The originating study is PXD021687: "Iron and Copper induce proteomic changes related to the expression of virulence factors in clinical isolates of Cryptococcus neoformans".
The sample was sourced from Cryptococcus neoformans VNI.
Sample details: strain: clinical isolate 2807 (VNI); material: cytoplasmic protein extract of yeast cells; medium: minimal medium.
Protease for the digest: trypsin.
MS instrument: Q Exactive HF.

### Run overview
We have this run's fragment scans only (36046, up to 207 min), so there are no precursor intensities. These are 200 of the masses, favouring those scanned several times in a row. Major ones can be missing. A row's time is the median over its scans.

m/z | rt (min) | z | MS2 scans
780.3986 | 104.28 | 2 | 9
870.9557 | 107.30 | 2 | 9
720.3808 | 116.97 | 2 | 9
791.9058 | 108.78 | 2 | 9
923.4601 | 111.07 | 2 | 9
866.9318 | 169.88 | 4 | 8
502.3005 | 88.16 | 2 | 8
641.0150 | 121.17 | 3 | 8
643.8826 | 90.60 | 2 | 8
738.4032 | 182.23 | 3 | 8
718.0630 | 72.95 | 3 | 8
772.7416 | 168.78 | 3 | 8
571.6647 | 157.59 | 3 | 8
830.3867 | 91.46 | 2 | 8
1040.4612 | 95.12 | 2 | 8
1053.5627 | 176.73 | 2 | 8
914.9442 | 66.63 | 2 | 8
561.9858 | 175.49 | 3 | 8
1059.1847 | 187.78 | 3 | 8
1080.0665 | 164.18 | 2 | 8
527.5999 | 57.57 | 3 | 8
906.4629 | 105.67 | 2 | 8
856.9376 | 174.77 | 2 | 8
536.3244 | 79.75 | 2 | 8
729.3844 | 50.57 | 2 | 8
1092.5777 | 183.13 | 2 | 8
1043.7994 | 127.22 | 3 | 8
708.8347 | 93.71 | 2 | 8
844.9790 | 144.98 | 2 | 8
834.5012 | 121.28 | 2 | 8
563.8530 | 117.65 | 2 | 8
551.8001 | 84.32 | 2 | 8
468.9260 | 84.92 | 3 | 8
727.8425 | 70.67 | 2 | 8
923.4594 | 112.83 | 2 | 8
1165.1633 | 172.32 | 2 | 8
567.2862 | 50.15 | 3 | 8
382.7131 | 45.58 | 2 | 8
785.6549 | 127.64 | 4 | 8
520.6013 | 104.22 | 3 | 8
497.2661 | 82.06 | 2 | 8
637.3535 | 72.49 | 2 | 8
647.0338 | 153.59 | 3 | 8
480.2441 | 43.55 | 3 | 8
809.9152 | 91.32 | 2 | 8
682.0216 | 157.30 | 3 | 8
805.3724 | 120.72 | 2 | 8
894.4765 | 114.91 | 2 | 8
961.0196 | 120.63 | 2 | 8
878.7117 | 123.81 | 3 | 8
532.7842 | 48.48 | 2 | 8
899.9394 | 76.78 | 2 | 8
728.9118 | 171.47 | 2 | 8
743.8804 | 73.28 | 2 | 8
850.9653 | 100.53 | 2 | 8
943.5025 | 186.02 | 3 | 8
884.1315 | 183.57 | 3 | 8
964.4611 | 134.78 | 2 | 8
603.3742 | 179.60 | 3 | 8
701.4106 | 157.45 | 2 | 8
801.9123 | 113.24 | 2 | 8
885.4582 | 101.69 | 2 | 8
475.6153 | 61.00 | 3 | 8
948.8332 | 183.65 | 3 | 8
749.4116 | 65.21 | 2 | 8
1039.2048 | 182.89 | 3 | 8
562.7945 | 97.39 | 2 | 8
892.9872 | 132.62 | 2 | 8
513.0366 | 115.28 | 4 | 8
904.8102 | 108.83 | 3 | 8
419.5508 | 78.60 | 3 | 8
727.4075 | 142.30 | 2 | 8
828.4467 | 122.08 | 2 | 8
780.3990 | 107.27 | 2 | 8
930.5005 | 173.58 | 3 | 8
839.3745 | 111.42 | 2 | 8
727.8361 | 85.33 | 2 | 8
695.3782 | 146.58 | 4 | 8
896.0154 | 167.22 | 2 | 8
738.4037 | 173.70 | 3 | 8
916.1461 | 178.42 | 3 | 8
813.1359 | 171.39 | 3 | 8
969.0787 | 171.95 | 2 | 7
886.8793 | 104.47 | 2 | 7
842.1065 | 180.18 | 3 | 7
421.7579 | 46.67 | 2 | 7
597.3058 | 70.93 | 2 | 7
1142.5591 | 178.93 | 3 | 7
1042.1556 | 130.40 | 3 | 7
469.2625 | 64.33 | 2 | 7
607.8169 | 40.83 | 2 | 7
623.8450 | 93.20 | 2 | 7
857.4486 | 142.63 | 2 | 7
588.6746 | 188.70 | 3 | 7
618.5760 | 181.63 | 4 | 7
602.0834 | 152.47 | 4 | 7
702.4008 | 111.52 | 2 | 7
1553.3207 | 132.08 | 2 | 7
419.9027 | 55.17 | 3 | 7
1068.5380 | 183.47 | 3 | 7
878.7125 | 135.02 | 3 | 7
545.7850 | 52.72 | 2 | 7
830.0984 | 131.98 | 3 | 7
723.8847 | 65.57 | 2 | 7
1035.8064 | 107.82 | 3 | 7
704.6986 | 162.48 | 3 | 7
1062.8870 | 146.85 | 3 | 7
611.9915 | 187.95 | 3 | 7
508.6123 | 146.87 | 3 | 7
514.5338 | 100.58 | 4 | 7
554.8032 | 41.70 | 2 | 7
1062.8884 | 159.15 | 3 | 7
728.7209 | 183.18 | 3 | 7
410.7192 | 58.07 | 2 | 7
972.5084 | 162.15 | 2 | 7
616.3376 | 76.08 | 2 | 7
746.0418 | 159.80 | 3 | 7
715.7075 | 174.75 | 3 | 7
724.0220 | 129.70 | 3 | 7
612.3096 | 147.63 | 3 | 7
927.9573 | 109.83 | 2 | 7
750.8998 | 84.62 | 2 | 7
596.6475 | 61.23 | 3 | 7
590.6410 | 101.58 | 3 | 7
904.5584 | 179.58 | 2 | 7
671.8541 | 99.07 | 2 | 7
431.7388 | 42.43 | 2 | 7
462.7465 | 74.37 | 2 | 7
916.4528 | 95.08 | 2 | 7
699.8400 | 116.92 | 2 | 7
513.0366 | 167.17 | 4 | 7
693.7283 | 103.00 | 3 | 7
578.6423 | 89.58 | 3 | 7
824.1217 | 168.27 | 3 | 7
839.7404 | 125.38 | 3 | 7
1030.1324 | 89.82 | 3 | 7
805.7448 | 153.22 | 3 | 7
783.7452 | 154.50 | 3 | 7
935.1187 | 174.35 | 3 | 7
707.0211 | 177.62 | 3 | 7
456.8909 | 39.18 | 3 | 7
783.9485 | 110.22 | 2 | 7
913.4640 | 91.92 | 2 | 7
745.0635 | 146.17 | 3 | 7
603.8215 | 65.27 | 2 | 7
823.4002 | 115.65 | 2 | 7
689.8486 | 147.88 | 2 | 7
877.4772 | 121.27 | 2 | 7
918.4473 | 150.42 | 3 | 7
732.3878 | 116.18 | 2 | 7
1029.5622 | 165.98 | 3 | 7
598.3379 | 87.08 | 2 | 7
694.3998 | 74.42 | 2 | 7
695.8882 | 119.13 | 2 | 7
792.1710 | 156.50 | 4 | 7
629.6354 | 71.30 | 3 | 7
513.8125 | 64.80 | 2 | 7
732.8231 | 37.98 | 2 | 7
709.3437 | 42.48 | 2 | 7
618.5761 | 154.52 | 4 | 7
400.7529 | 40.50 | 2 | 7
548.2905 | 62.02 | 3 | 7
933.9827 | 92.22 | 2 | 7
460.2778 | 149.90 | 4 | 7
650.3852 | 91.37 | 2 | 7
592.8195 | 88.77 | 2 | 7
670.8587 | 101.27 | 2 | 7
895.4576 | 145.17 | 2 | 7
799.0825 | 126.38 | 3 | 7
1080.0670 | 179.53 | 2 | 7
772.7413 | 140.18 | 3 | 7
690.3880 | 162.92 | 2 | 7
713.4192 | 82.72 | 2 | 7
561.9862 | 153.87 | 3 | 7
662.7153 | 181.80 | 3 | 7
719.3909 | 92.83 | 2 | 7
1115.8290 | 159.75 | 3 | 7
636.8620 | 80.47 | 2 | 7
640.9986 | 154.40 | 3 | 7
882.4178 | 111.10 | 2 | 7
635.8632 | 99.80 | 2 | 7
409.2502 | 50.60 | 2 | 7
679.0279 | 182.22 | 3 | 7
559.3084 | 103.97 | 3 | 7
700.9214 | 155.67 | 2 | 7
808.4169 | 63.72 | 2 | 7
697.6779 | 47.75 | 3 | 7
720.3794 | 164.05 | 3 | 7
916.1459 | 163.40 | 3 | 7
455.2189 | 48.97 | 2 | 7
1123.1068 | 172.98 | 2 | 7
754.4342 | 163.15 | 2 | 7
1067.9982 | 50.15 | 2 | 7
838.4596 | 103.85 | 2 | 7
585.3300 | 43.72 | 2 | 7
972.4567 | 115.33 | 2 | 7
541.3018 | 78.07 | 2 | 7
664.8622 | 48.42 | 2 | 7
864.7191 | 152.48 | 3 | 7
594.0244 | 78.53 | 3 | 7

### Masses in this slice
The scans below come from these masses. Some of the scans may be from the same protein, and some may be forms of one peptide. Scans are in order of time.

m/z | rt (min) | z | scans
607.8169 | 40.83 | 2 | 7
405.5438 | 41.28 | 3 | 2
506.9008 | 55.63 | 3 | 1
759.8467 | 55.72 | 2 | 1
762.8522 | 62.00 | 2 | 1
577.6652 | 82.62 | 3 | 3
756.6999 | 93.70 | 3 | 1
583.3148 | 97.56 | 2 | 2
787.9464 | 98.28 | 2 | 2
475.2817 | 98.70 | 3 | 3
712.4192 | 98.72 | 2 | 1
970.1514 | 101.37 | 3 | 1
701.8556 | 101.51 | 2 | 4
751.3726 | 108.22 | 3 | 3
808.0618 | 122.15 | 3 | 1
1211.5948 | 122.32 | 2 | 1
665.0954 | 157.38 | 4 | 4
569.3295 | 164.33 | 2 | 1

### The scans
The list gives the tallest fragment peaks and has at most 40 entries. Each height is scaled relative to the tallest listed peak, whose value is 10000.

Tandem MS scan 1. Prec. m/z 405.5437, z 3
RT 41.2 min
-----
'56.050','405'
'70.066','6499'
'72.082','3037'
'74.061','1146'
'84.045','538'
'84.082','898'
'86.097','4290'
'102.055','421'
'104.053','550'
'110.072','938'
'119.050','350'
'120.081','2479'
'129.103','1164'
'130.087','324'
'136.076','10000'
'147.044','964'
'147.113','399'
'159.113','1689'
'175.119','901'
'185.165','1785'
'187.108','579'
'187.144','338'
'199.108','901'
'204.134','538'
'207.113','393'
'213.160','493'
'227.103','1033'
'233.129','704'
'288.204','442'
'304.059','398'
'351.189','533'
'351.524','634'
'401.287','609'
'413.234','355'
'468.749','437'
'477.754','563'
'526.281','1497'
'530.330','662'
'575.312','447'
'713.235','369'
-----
Peak identities: y1 +R 175.119; y2 +L 288.204; y3 +L 401.287; y4 +E 530.330; y7^2 +ASH 413.234; y8^2 +E 477.754; y9^2 +P 526.281; y9^3 351.189; y8-H2O^2 468.749; a2 233.129; PE-CO internal 199.108; PE internal 227.103; imm P 70.066; imm E-H2O 84.045; imm L/I 86.097; imm E 102.055; imm H 110.072; imm Y 136.076; y9^3+i 351.524
Putative peptide: YPEASHELLR
Estimated probability: 99%
Source protein: Uroporphyrinogen decarboxylase (CNAG_06799, J9VHZ0)

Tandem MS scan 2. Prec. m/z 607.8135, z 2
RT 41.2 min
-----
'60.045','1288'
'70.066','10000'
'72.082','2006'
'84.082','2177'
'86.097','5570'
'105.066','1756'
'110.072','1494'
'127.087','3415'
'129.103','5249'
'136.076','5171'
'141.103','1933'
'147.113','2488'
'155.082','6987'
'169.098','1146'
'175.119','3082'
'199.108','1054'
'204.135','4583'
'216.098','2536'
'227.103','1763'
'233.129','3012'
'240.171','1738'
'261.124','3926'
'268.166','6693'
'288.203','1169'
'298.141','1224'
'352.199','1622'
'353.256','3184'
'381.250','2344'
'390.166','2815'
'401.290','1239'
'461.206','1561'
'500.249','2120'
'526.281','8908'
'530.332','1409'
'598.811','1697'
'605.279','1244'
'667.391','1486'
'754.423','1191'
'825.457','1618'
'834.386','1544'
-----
Same neutral mass as scan 1, in a different charge state and at about the same time. Shared peaks include that scan's y1, y2, y3, y4 and y9^2.
Peak identities: y1 +R 175.119; y2 +L 288.203; y3 +L 401.290; y4 +E 530.332; y5 +H 667.391; y6 +S 754.423; y7 +A 825.457; y9^2 +PE 526.281; b2 +YP 261.124; b3 +E 390.166; b4 +A 461.206; a2 233.129; parent-H2O^2 598.811; PE-CO internal 199.108; PE internal 227.103; PEA internal 298.141; imm S 60.045; imm P 70.066; imm L/I 86.097; imm H 110.072; imm Y 136.076
Putative peptide: YPEASHELLR
Estimated probability: 99%
Source protein: Uroporphyrinogen decarboxylase (CNAG_06799, J9VHZ0)
Another precursor seems to contribute: GPLLTQEEAEK/2 at m/z 607.82, with y1 147.113; b2 155.082; b3 268.166; b4 381.250; y5 605.279; y7 834.386

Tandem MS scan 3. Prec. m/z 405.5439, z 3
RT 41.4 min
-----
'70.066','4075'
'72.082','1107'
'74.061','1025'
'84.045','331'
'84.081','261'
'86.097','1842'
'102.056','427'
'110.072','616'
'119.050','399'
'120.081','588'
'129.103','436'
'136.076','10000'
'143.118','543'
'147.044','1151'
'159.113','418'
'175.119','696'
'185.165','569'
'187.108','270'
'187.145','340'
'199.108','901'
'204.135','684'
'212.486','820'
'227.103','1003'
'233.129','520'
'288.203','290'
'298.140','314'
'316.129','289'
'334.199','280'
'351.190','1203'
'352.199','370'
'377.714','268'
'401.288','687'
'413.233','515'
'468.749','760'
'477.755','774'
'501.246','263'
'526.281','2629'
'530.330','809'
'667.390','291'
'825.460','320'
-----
The same precursor as scan 1 and at about the same time. The peaks in common include that scan's y1, y2, y3, y4, y7^2, y8^2, y9^2 and y9^3.
Peak identities: y1 +R 175.119; y2 +L 288.203; y3 +L 401.288; y4 +E 530.330; y5 +H 667.390; y5^2 334.199; y6^2 +S 377.714; y7 +A 825.460; y7^2 413.233; y8^2 +E 477.755; y9^2 +P 526.281; y9^3 351.190; y8-H2O^2 468.749; a2 233.129; PE-CO internal 199.108; PE internal 227.103; PEA internal 298.140; imm P 70.066; imm E-H2O 84.045; imm L/I 86.097; imm E 102.056; imm H 110.072; imm Y 136.076
Putative peptide: YPEASHELLR
Estimated probability: 99%
Source protein: Uroporphyrinogen decarboxylase (CNAG_06799, J9VHZ0)

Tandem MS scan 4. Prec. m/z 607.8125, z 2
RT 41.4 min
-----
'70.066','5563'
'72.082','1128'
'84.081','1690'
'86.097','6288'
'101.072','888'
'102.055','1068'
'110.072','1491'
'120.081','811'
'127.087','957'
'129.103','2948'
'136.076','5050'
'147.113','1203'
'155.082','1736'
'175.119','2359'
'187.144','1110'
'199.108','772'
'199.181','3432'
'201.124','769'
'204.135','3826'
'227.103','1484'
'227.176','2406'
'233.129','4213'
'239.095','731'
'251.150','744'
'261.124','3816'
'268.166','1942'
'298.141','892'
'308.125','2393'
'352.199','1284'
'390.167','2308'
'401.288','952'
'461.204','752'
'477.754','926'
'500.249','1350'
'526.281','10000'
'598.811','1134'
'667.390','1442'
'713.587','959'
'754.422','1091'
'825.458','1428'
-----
Same neutral mass as scan 3, at another charge and at about the same time. The peaks in common include that scan's y1, y3, y5, y7, y8^2 and y9^2.
Peak identities: y1 +R 175.119; y3 +LL 401.288; y5 +HE 667.390; y6 +S 754.422; y7 +A 825.458; y8^2 +E 477.754; y9^2 +P 526.281; b2 +YP 261.124; b3 +E 390.167; b4 +A 461.204; a2 233.129; parent-H2O^2 598.811; PE-CO internal 199.108; LL-CO internal 199.181; PE internal 227.103; LL internal 227.176; PEA internal 298.141; imm P 70.066; imm L/I 86.097; imm E 102.055; imm H 110.072; imm Y 136.076
Putative peptide: YPEASHELLR
Estimated probability: 99%
Source protein: Uroporphyrinogen decarboxylase (CNAG_06799, J9VHZ0)

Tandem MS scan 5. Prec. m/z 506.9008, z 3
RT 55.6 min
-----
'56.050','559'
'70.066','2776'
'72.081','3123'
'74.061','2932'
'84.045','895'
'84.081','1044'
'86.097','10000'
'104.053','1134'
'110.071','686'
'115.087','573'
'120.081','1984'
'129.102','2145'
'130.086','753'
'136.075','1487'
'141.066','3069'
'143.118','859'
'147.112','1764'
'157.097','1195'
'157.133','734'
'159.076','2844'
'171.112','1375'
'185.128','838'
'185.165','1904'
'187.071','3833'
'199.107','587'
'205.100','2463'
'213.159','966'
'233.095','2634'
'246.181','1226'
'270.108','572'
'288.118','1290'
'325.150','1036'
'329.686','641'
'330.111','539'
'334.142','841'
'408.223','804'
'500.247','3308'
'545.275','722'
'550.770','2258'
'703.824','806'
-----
Peak identities: y1 +K 147.112; y1^2 74.061; y3 +NF 408.223; y5^2 +LH 329.686; y8^2 +PED 500.247; y9^2 +T 550.770; b2 +AD 187.071; b3 +T 288.118; y1-H2O 129.102; y1-NH3 130.086; b3-H2O 270.108; a2 159.076; TP-CO internal 171.112; TP internal 199.107; TM-CO internal 205.100; TM internal 233.095; TMT internal 334.142; imm P 70.066; imm E-H2O 84.045; imm K-NH3 84.081; imm L/I 86.097; imm M 104.053; imm H 110.071; imm F 120.081
Putative peptide: ADTMTPEDLHNFK
Estimated probability: 99%
Source protein: Septin (CNAG_01740, J9VU34)

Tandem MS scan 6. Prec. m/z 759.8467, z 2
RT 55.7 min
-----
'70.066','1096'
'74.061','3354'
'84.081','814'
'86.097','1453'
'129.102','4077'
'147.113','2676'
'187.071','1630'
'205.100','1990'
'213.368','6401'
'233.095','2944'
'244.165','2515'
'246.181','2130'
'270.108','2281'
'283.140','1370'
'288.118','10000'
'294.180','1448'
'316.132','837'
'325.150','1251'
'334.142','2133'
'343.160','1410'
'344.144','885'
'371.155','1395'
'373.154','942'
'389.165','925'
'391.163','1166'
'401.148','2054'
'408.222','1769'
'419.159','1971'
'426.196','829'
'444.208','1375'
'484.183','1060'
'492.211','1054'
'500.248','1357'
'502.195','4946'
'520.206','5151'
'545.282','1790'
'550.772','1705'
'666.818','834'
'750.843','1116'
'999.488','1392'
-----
Same neutral mass as scan 5, in a different charge state and at about the same time. Shared peaks include that scan's b2, b3, y1, y3, y8^2 and y9^2.
Peak identities: y1 +K 147.113; y2 +F 294.180; y3 +N 408.222; y4 +H 545.282; y8 999.488; y8^2 500.248; y9^2 +T 550.772; y11^2 +TM 666.818; b2 +AD 187.071; b3 +T 288.118; b4 +M 419.159; b5 +T 520.206; y1-H2O 129.102; b3-H2O 270.108; b4-H2O 401.148; b5-H2O 502.195; a4 391.163; a5 492.211; parent-H2O^2 750.843; TM-CO internal 205.100; TM internal 233.095; TMT-H2O internal 316.132; TMT internal 334.142; imm P 70.066; imm T 74.061; imm K-NH3 84.081; imm L/I 86.097
Putative peptide: ADTMTPEDLHNFK
Estimated probability: 99%
Source protein: Septin (CNAG_01740, J9VU34)

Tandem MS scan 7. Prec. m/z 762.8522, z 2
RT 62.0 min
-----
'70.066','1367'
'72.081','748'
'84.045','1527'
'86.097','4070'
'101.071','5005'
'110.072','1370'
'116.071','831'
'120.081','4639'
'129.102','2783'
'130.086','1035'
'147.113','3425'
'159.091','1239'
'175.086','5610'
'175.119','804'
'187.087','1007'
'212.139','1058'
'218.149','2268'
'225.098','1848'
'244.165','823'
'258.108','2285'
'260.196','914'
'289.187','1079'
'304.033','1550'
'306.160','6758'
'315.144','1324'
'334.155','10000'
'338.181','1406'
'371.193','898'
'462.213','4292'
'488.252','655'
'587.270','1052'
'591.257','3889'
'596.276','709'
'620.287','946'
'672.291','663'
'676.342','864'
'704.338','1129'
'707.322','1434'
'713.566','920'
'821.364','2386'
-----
Peak identities: y1 +K 147.113; y2 +A 218.149; y3 +A 289.187; y6 +DSE 620.287; y7 +S 707.322; y8 +N 821.364; y11^2 +QEI 596.276; b2 +FW 334.155; b3 +Q 462.213; b4 +E 591.257; b5 +I 704.338; y1-H2O 129.102; y1-NH3 130.086; y11-H2O^2 587.270; a2 306.160; a5 676.342; QE internal 258.108; WQ internal 315.144; QEI internal 371.193; imm E-H2O 84.045; imm L/I 86.097; imm Q 101.071; imm F 120.081; imm W 159.091
Putative peptide: FWQEINSDSEAAK
Estimated probability: 99%
Source protein: Eukaryotic translation initiation factor 3 subunit K (CNAG_01111, J9VTJ1)

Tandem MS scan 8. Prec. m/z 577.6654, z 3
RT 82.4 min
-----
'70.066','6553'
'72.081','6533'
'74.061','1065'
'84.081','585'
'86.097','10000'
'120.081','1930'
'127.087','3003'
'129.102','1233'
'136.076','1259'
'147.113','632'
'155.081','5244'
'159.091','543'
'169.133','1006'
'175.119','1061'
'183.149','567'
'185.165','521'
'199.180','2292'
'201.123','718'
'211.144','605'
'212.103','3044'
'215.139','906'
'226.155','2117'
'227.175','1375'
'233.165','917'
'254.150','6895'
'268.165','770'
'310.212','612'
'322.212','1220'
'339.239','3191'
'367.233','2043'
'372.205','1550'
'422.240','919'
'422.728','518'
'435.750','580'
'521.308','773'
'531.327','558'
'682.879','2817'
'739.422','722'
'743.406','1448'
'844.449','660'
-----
Peak identities: y1 +R 175.119; y4 +DIK 531.327; y6 +PD 743.406; y6^2 372.205; y7 +T 844.449; y7^2 422.728; y12^2 682.879; y13^2 +L 739.422; b2 +GP 155.081; b3 +V 254.150; b4 +L 367.233; a2 127.087; a3 226.155; a4 339.239; LP-CO internal 183.149; VT internal 201.123; LP internal 211.144; PN internal 212.103; PVL internal 310.212; LPNP internal 422.240; PVLPN internal 521.308; imm P 70.066; imm V 72.081; imm T 74.061; imm K-NH3 84.081; imm L/I 86.097
Putative peptide: GPVLPNPLVTPDDIKR
Estimated probability: 90%
Source protein: Uroporphyrinogen decarboxylase (CNAG_06799, J9VHZ0)

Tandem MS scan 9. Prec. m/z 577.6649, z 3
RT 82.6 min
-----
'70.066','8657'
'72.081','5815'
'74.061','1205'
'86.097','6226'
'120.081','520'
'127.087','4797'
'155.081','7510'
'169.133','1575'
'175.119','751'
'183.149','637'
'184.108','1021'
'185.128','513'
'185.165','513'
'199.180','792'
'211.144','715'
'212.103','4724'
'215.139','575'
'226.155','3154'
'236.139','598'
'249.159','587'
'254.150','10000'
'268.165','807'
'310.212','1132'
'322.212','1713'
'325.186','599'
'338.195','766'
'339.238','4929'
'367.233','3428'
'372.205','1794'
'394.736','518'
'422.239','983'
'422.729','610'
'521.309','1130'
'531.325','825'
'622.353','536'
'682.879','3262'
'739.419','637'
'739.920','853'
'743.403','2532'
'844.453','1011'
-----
The same precursor as scan 8 and at about the same time. Shared peaks include that scan's y1, y4, y6, y6^2, y7, y7^2, y12^2 and y13^2.
Peak identities: y1 +R 175.119; y4 +DIK 531.325; y6 +PD 743.403; y6^2 372.205; y7 +T 844.453; y7^2 422.729; y12^2 682.879; y13^2 +L 739.419; b2 +GP 155.081; b3 +V 254.150; b4 +L 367.233; b3-H2O 236.139; a2 127.087; a3 226.155; a4 339.238; LP-CO internal 183.149; PN-CO internal 184.108; LP internal 211.144; PN internal 212.103; PVL internal 310.212; LPN internal 325.186; LPNP internal 422.239; PVLPN internal 521.309; PNPLVT internal 622.353; imm P 70.066; imm V 72.081; imm T 74.061; imm L/I 86.097; y13^2+i 739.920
Putative peptide: GPVLPNPLVTPDDIKR
Estimated probability: 90%
Source protein: Uroporphyrinogen decarboxylase (CNAG_06799, J9VHZ0)

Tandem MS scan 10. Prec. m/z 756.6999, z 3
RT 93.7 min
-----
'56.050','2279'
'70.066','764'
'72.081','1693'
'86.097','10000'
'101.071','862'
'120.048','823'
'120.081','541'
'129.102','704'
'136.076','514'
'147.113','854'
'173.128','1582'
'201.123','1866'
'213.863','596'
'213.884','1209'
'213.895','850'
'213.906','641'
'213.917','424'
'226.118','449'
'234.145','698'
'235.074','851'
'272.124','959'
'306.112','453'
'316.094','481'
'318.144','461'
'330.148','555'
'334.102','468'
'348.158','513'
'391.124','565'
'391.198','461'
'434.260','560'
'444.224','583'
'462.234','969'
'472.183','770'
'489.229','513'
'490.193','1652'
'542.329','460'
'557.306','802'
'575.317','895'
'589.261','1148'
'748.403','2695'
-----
Peak identities: y1 +K 147.113; y2 +S 234.145; y4 +SL 434.260; b2 +IS 201.123; b3 +M(ox) 348.158; y1-H2O 129.102; b3-H2O 330.148; a2 173.128; SM(ox) internal 235.074; SM(ox)A internal 306.112; imm L/I 86.097; imm Q 101.071; imm F 120.081; imm Y 136.076
Putative peptide: ISM(ox)AGLNEHNIQYFAESLSK
Estimated probability: 90%
Source protein: Aspartate aminotransferase (CNAG_06026, J9W2B5)

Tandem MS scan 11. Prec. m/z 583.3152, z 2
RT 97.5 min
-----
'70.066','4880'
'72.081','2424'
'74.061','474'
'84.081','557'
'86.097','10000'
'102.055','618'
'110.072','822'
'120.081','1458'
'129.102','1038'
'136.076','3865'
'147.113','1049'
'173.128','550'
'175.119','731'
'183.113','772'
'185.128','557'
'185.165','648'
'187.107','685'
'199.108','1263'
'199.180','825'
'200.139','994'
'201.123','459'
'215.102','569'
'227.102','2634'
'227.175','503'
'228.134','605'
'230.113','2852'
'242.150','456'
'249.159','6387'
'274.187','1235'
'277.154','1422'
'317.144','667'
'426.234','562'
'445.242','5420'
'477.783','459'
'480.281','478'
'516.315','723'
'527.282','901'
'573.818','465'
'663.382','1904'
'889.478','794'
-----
Peak identities: y1 +R 175.119; y2 +V 274.187; y4 +LE 516.315; y5 +F 663.382; y7 +PE 889.478; y7^2 445.242; b2 +YL 277.154; a2 249.159; PE-CO internal 199.108; PE internal 227.102; imm P 70.066; imm V 72.081; imm L/I 86.097; imm E 102.055; imm F 120.081; imm Y 136.076
Putative peptide: YLPEFLEVR
Estimated probability: 99%
Source protein: Uroporphyrinogen decarboxylase (CNAG_06799, J9VHZ0)

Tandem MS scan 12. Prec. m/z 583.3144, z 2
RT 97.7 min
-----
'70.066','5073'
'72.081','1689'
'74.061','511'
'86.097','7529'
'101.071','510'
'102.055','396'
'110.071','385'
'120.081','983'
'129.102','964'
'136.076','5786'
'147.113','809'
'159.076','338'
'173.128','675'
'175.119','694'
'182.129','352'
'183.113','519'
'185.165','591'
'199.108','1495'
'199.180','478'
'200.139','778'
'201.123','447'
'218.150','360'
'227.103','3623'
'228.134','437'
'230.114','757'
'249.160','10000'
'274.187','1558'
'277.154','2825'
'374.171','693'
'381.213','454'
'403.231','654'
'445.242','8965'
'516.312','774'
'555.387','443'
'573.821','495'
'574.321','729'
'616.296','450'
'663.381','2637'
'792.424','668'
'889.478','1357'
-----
The same precursor as scan 11 and at about the same time. The peaks in common include that scan's b2, y1, y2, y4, y5, y7 and y7^2.
Peak identities: y1 +R 175.119; y2 +V 274.187; y3 +E 403.231; y4 +L 516.312; y5 +F 663.381; y6 +E 792.424; y7 +P 889.478; y7^2 445.242; b2 +YL 277.154; a2 249.160; PE-CO internal 199.108; PE internal 227.103; PEF internal 374.171; PEFLE internal 616.296; imm P 70.066; imm V 72.081; imm L/I 86.097; imm E 102.055; imm F 120.081; imm Y 136.076
Putative peptide: YLPEFLEVR
Estimated probability: 99%
Source protein: Uroporphyrinogen decarboxylase (CNAG_06799, J9VHZ0)

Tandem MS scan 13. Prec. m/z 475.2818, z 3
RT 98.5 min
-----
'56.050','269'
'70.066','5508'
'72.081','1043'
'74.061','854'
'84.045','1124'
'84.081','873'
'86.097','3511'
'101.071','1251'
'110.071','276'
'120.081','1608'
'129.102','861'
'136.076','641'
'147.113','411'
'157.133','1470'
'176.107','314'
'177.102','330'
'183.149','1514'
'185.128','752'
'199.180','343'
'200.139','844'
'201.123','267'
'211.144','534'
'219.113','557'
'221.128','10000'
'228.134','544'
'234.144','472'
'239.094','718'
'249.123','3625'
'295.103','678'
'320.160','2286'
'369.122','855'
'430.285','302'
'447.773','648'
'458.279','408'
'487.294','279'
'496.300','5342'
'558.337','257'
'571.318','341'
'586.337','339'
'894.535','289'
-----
Peak identities: y1 +K 147.113; y1^2 74.061; y2 +S 234.144; y5 +HIS 571.318; y8 +PLL 894.535; y8^2 447.773; y9^2 +P 496.300; b2 +TF 249.123; b3 +A 320.160; y1-H2O 129.102; y9-H2O^2 487.294; a2 221.128; AL-CO internal 157.133; LP-CO internal 183.149; AL internal 185.128; IS internal 201.123; LP internal 211.144; FA internal 219.113; PPLLH internal 558.337; imm P 70.066; imm K-NH3 84.081; imm L/I 86.097; imm H 110.071; imm F 120.081
Putative peptide: TFALPPLLHISSK
Estimated probability: 99%
Source protein: Uroporphyrinogen decarboxylase (CNAG_06799, J9VHZ0)

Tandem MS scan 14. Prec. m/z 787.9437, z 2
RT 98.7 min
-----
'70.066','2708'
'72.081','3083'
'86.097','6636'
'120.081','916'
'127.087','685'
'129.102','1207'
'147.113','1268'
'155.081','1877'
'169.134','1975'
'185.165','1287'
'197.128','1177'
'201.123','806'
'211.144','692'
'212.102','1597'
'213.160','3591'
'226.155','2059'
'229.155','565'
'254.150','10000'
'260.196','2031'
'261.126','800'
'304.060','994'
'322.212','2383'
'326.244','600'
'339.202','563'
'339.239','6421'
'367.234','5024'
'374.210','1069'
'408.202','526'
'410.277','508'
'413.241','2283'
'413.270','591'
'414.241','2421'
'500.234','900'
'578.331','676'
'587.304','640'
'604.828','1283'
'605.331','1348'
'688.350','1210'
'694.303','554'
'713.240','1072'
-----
Relative to scan 9, this peptide measures about 156.10 Da lighter. Shared peaks include that scan's b2, b3 and b4. Shifted by that mass, divided by the ion's charge: that scan's y6 to 587.304 (y5 here), y7 to 688.350 (y6 here), y12^2 to 604.828 (y11^2 here).
Peak identities: y1 +K 147.113; y2 +I 260.196; y5 +PDD 587.304; y6 +T 688.350; y11^2 604.828; b2 +GP 155.081; b3 +V 254.150; b4 +L 367.234; b6 +PN 578.331; y1-H2O 129.102; a2 127.087; a3 226.155; a4 339.239; PV-CO internal 169.134; VL-CO internal 185.165; PV internal 197.128; VT internal 201.123; LP internal 211.144; PN internal 212.102; VL internal 213.160; imm P 70.066; imm V 72.081; imm L/I 86.097; y11^2+i 605.331
Putative peptide: GPVLPNPLVTPDDIK
Estimated probability: 99%
Source protein: Uroporphyrinogen decarboxylase (CNAG_06799, J9VHZ0)

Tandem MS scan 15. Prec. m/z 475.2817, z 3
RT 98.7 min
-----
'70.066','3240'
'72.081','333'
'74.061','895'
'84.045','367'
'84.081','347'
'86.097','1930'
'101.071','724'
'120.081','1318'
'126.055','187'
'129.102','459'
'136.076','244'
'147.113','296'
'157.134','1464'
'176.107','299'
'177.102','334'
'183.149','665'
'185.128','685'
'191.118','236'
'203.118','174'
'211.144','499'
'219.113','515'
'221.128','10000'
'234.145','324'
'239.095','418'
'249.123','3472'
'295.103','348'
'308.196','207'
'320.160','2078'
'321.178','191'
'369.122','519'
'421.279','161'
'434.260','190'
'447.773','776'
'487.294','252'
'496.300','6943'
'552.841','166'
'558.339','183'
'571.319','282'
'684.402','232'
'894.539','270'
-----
The same precursor as scan 13 and at about the same time. Recurring here: that scan's b3, y1, y1^2, y2, y5, y8, y8^2 and y9^2.
Peak identities: y1 +K 147.113; y1^2 74.061; y2 +S 234.145; y3 +S 321.178; y4 +I 434.260; y5 +H 571.319; y6 +L 684.402; y8 +PL 894.539; y8^2 447.773; y9^2 +P 496.300; y10^2 +L 552.841; b2 +TF 249.123; b3 +A 320.160; y1-H2O 129.102; y9-H2O^2 487.294; a2 221.128; AL-CO internal 157.134; LP-CO internal 183.149; AL internal 185.128; FA-CO internal 191.118; LP internal 211.144; FA internal 219.113; LPP internal 308.196; LPPL internal 421.279; PPLLH internal 558.339; imm P 70.066; imm K-NH3 84.081; imm L/I 86.097; imm F 120.081
Putative peptide: TFALPPLLHISSK
Estimated probability: 99%
Source protein: Uroporphyrinogen decarboxylase (CNAG_06799, J9VHZ0)

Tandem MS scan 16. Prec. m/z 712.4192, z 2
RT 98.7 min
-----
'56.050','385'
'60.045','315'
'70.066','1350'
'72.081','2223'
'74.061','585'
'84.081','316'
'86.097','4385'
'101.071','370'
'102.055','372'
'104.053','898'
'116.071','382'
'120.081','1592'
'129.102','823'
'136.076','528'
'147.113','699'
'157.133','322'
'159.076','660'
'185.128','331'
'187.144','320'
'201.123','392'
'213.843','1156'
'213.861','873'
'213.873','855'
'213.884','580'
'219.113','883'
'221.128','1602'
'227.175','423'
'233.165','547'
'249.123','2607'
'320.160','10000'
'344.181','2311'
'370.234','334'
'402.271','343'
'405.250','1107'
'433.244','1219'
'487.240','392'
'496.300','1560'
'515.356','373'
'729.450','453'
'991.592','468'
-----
Same neutral mass as scan 13, at another charge and at about the same time. The peaks in common include that scan's b2, b3, y1 and y9^2.
Peak identities: y1 +K 147.113; y9 991.592; y9^2 496.300; b2 +TF 249.123; b3 +A 320.160; b4 +L 433.244; y1-H2O 129.102; a1 74.061; a2 221.128; a4 405.250; AL-CO internal 157.133; AL internal 185.128; IS internal 201.123; FA internal 219.113; LL internal 227.175; imm S 60.045; imm P 70.066; imm K-NH3 84.081; imm L/I 86.097; imm F 120.081
Putative peptide: TFALPPLLHISSK
Estimated probability: 90%
Source protein: Uroporphyrinogen decarboxylase (CNAG_06799, J9VHZ0)

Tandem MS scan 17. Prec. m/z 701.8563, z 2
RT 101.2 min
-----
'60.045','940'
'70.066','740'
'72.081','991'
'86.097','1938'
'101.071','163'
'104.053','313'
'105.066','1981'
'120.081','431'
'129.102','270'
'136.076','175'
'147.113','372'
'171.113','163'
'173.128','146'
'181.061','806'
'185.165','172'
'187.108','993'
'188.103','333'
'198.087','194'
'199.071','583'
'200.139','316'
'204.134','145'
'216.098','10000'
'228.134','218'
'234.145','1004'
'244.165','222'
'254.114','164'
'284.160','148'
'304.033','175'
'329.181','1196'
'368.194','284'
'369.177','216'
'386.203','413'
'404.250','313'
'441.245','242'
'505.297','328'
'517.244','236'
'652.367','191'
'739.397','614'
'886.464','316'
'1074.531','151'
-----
Peak identities: y1 +K 147.113; y2 +S 234.145; y4 +GI 404.250; y5 +T 505.297; y6 +F 652.367; y7 +S 739.397; y8 +F 886.464; y10 +GM 1074.531; b2 +SQ 216.098; b3 +I 329.181; b4 +G 386.203; b5 +M 517.244; y1-H2O 129.102; b2-H2O 198.087; b2-NH3 199.071; b4-H2O 368.194; b4-NH3 369.177; a1 60.045; a2 188.103; IG internal 171.113; imm L/I 86.097; imm Q 101.071; imm M 104.053; imm F 120.081
Putative peptide: SQIGMFSFTGISK
Estimated probability: 99%
Source protein: Aspartate aminotransferase (CNAG_06026, J9W2B5)

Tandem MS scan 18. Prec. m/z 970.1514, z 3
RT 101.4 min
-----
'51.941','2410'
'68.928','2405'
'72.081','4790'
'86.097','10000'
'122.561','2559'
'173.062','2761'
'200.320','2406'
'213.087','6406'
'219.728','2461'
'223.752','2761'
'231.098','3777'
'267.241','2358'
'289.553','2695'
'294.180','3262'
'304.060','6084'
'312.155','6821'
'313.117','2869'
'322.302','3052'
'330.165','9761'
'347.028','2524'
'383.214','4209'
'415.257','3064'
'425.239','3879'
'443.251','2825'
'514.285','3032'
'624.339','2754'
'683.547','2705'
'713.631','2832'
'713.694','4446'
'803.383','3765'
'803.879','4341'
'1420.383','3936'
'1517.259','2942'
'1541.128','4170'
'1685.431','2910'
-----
Peak identities: y3 +HAR 383.214; y15^2 803.383; b2 +ET 231.098; b3 +V 330.165; b4 +I 443.251; b5 +A 514.285; b2-H2O 213.087; b3-H2O 312.155; b4-H2O 425.239; b6-H2O 624.339; a4 415.257; PPV internal 294.180; imm V 72.081; imm L/I 86.097; y15^2+i 803.879
Putative peptide: ETVIAQNIAVYTPPVDLDDEAAAEHAR
Estimated probability: 60%
Next best: something unlisted (prob. 40%)
Source protein: Septin (CNAG_01740, J9VU34), if the peptide is right

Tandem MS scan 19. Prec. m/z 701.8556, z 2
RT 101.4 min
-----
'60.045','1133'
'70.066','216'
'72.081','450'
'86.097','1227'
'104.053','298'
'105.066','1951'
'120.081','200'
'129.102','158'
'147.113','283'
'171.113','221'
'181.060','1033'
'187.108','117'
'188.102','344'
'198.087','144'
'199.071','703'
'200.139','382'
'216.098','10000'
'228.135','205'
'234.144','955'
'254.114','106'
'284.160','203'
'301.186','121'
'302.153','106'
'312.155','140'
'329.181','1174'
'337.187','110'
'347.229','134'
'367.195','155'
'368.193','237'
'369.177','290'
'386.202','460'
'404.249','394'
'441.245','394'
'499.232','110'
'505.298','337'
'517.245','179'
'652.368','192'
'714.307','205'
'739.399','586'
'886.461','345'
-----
Same precursor as scan 17 and at about the same time. Shared peaks include that scan's b5, y1, y2, y4, y5, y6, y7 and y8.
Peak identities: y1 +K 147.113; y2 +S 234.144; y3 +I 347.229; y4 +G 404.249; y5 +T 505.298; y6 +F 652.368; y7 +S 739.399; y8 +F 886.461; b2 +SQ 216.098; b3 +I 329.181; b4 +G 386.202; b5 +M 517.245; y1-H2O 129.102; b2-H2O 198.087; b2-NH3 199.071; b3-NH3 312.155; b4-H2O 368.193; b4-NH3 369.177; b5-H2O 499.232; a1 60.045; a2 188.102; a3 301.186; IG internal 171.113; IGM internal 302.153; imm L/I 86.097; imm M 104.053; imm F 120.081
Putative peptide: SQIGMFSFTGISK
Estimated probability: 99%
Source protein: Aspartate aminotransferase (CNAG_06026, J9W2B5)

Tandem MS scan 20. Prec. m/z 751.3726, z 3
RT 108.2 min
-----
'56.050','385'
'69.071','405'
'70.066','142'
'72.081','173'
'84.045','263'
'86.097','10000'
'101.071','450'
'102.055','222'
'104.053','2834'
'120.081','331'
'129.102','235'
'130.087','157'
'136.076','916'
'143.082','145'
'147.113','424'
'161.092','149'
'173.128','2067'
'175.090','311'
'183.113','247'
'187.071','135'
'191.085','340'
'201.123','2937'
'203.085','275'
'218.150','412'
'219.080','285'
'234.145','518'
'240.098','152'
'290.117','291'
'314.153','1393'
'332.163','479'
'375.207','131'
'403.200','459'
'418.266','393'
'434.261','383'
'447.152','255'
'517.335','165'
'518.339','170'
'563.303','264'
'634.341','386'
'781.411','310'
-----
Compared with scan 10, this peptide measures about 15.98 Da lighter. Recurring here: that scan's b2, y1, y2 and y4.
Peak identities: y1 +K 147.113; y2 +S 234.145; y4 +SL 434.261; y5 +E 563.303; y6 +A 634.341; y7 +F 781.411; b2 +IS 201.123; b3 +M 332.163; b4 +A 403.200; y1-H2O 129.102; y1-NH3 130.087; b2-H2O 183.113; b3-H2O 314.153; a2 173.128; a4 375.207; MA-CO internal 175.090; SM-CO internal 191.085; MA internal 203.085; SM internal 219.080; SMA internal 290.117; imm E-H2O 84.045; imm L/I 86.097; imm Q 101.071; imm E 102.055; imm M 104.053; imm F 120.081; imm Y 136.076
Putative peptide: ISMAGLNEHNIQYFAESLSK
Estimated probability: 90%
Source protein: Aspartate aminotransferase (CNAG_06026, J9W2B5)

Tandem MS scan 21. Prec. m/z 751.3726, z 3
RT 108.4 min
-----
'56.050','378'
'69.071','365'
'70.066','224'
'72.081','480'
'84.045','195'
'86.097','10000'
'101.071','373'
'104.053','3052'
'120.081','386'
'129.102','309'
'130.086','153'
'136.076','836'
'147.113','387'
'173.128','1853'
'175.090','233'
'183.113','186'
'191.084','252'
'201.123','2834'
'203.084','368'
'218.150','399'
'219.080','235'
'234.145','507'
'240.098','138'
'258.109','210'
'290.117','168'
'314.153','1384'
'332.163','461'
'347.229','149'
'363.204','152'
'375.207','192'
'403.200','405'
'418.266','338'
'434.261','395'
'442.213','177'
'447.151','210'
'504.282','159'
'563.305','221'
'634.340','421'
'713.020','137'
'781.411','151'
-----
Same precursor as scan 20 and at about the same time. Shared peaks include that scan's b3, b4, y1, y2, y4, y5, y6 and y7.
Peak identities: y1 +K 147.113; y2 +S 234.145; y3 +L 347.229; y4 +S 434.261; y5 +E 563.305; y6 +A 634.340; y7 +F 781.411; b2 +IS 201.123; b3 +M 332.163; b4 +A 403.200; y1-H2O 129.102; y1-NH3 130.086; b2-H2O 183.113; b3-H2O 314.153; b5-H2O 442.213; a2 173.128; a4 375.207; MA-CO internal 175.090; SM-CO internal 191.084; MA internal 203.084; SM internal 219.080; SMA internal 290.117; imm E-H2O 84.045; imm L/I 86.097; imm Q 101.071; imm M 104.053; imm F 120.081; imm Y 136.076
Putative peptide: ISMAGLNEHNIQYFAESLSK
Estimated probability: 99%
Source protein: Aspartate aminotransferase (CNAG_06026, J9W2B5)

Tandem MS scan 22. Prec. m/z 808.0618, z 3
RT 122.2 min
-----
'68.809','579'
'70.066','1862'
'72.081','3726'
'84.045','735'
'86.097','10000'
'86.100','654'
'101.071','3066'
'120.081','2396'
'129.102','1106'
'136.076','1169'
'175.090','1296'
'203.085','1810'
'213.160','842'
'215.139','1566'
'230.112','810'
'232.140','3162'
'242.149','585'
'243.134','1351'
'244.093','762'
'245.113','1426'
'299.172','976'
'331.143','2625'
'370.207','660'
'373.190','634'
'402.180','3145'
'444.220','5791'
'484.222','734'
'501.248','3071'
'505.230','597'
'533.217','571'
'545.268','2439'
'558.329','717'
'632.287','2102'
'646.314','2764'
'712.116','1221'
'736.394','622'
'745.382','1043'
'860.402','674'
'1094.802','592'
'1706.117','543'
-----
Peak identities: y2 +GR 232.140; y4 +PD 444.220; y5 +T 545.268; y6 +T 646.314; y7 +V 745.382; y8 +D 860.402; b2 +AM 203.085; b3 +Q 331.143; b4 +A 402.180; b5 +V 501.248; b6 +M 632.287; b5-NH3 484.222; a2 175.090; TQ internal 230.112; QD internal 244.093; QAV internal 299.172; PFSII internal 558.329; imm P 70.066; imm V 72.081; imm Q-NH3 84.045; imm L/I 86.097; imm Q 101.071; imm F 120.081
Putative peptide: AMQAVMPFSIIGSTQDVTTPDGR
Estimated probability: 99%
Source protein: Septin (CNAG_01740, J9VU34)

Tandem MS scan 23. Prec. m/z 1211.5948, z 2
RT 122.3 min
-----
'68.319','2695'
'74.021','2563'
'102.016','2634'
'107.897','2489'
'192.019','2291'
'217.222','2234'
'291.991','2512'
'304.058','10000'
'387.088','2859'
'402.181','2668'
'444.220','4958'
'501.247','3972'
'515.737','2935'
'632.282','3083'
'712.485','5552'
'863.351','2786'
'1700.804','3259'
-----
The same neutral mass as scan 22, at another charge and at about the same time. Shared peaks include that scan's b4, b5, b6 and y4.
Peak identities: y4 444.220; b4 402.181; b5 +V 501.247; b6 +M 632.282
Putative peptide: AMQAVMPFSIIGSTQDVTTPDGR
Estimated probability: 60%
Next best: something unlisted (prob. 40%)
Source protein: Septin (CNAG_01740, J9VU34), if the peptide is right

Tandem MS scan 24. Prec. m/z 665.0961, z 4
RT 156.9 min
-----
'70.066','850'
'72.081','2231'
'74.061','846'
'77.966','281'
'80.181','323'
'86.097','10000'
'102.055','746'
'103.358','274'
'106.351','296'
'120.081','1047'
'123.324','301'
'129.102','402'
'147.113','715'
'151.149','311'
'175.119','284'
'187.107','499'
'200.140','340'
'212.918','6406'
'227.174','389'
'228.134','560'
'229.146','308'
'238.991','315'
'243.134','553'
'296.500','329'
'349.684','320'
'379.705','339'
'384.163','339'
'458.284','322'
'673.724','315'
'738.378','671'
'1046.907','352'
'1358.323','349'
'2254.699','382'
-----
Peak identities: no assignments
Putative peptide: no peptide assigned

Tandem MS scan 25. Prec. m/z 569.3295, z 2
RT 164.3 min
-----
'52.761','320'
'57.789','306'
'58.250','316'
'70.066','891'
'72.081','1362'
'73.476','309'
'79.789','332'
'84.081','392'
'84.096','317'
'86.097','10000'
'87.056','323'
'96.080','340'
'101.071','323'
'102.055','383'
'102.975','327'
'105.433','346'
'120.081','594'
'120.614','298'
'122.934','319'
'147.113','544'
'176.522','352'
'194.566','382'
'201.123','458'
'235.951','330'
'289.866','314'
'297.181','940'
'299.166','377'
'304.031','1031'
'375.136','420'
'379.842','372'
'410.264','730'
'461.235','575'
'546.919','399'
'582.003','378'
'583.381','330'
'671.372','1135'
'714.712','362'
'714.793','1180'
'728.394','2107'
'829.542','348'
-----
Peak identities: no assignments
Putative peptide: unidentified

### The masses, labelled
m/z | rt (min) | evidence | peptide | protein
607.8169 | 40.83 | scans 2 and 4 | YPEASHELLR | Uroporphyrinogen decarboxylase (J9VHZ0)
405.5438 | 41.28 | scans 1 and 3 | YPEASHELLR | Uroporphyrinogen decarboxylase (J9VHZ0)
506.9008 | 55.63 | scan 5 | ADTMTPEDLHNFK | Septin (J9VU34)
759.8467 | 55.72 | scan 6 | ADTMTPEDLHNFK | Septin (J9VU34)
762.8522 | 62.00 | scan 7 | FWQEINSDSEAAK | Eukaryotic translation initiation factor 3 subunit K (J9VTJ1)
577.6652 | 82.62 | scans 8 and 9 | GPVLPNPLVTPDDIKR | Uroporphyrinogen decarboxylase (J9VHZ0)
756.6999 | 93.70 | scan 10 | ISM(ox)AGLNEHNIQYFAESLSK | Aspartate aminotransferase (J9W2B5)
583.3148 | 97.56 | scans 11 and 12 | YLPEFLEVR | Uroporphyrinogen decarboxylase (J9VHZ0)
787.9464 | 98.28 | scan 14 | GPVLPNPLVTPDDIK | Uroporphyrinogen decarboxylase (J9VHZ0)
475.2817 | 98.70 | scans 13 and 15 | TFALPPLLHISSK | Uroporphyrinogen decarboxylase (J9VHZ0)
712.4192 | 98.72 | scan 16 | TFALPPLLHISSK | Uroporphyrinogen decarboxylase (J9VHZ0)
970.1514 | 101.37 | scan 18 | ETVIAQNIAVYTPPVDLDDEAAAEHAR (uncertain) | Septin (J9VU34), if the peptide is right
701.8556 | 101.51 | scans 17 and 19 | SQIGMFSFTGISK | Aspartate aminotransferase (J9W2B5)
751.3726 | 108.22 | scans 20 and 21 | ISMAGLNEHNIQYFAESLSK | Aspartate aminotransferase (J9W2B5)
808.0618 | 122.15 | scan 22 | AMQAVMPFSIIGSTQDVTTPDGR | Septin (J9VU34)
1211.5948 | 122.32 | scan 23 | AMQAVMPFSIIGSTQDVTTPDGR (uncertain) | Septin (J9VU34), if the peptide is right
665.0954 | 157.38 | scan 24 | unassigned | -
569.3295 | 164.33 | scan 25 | unassigned | -

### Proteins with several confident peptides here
- Scans 1, 2, 3, 4, 8, 9, 11, 12, 13, 14, 15 and 16: 5 peptides of Uroporphyrinogen decarboxylase (CNAG_06799, J9VHZ0). These scans cover residues 50-58, 114-129, 193-202 and 240-252 of its 380 residues.
- Scans 5, 6 and 22: 2 peptides of Septin (CNAG_01740, J9VU34). These scans cover residues 172-184 and 216-238 of its 380 residues. Scans 18 and 23 may belong here too.
- Scans 10, 17, 19, 20 and 21: 2 peptides of Aspartate aminotransferase (CNAG_06026, J9W2B5). These scans cover residues 350-362 and 382-401 of its 413 residues.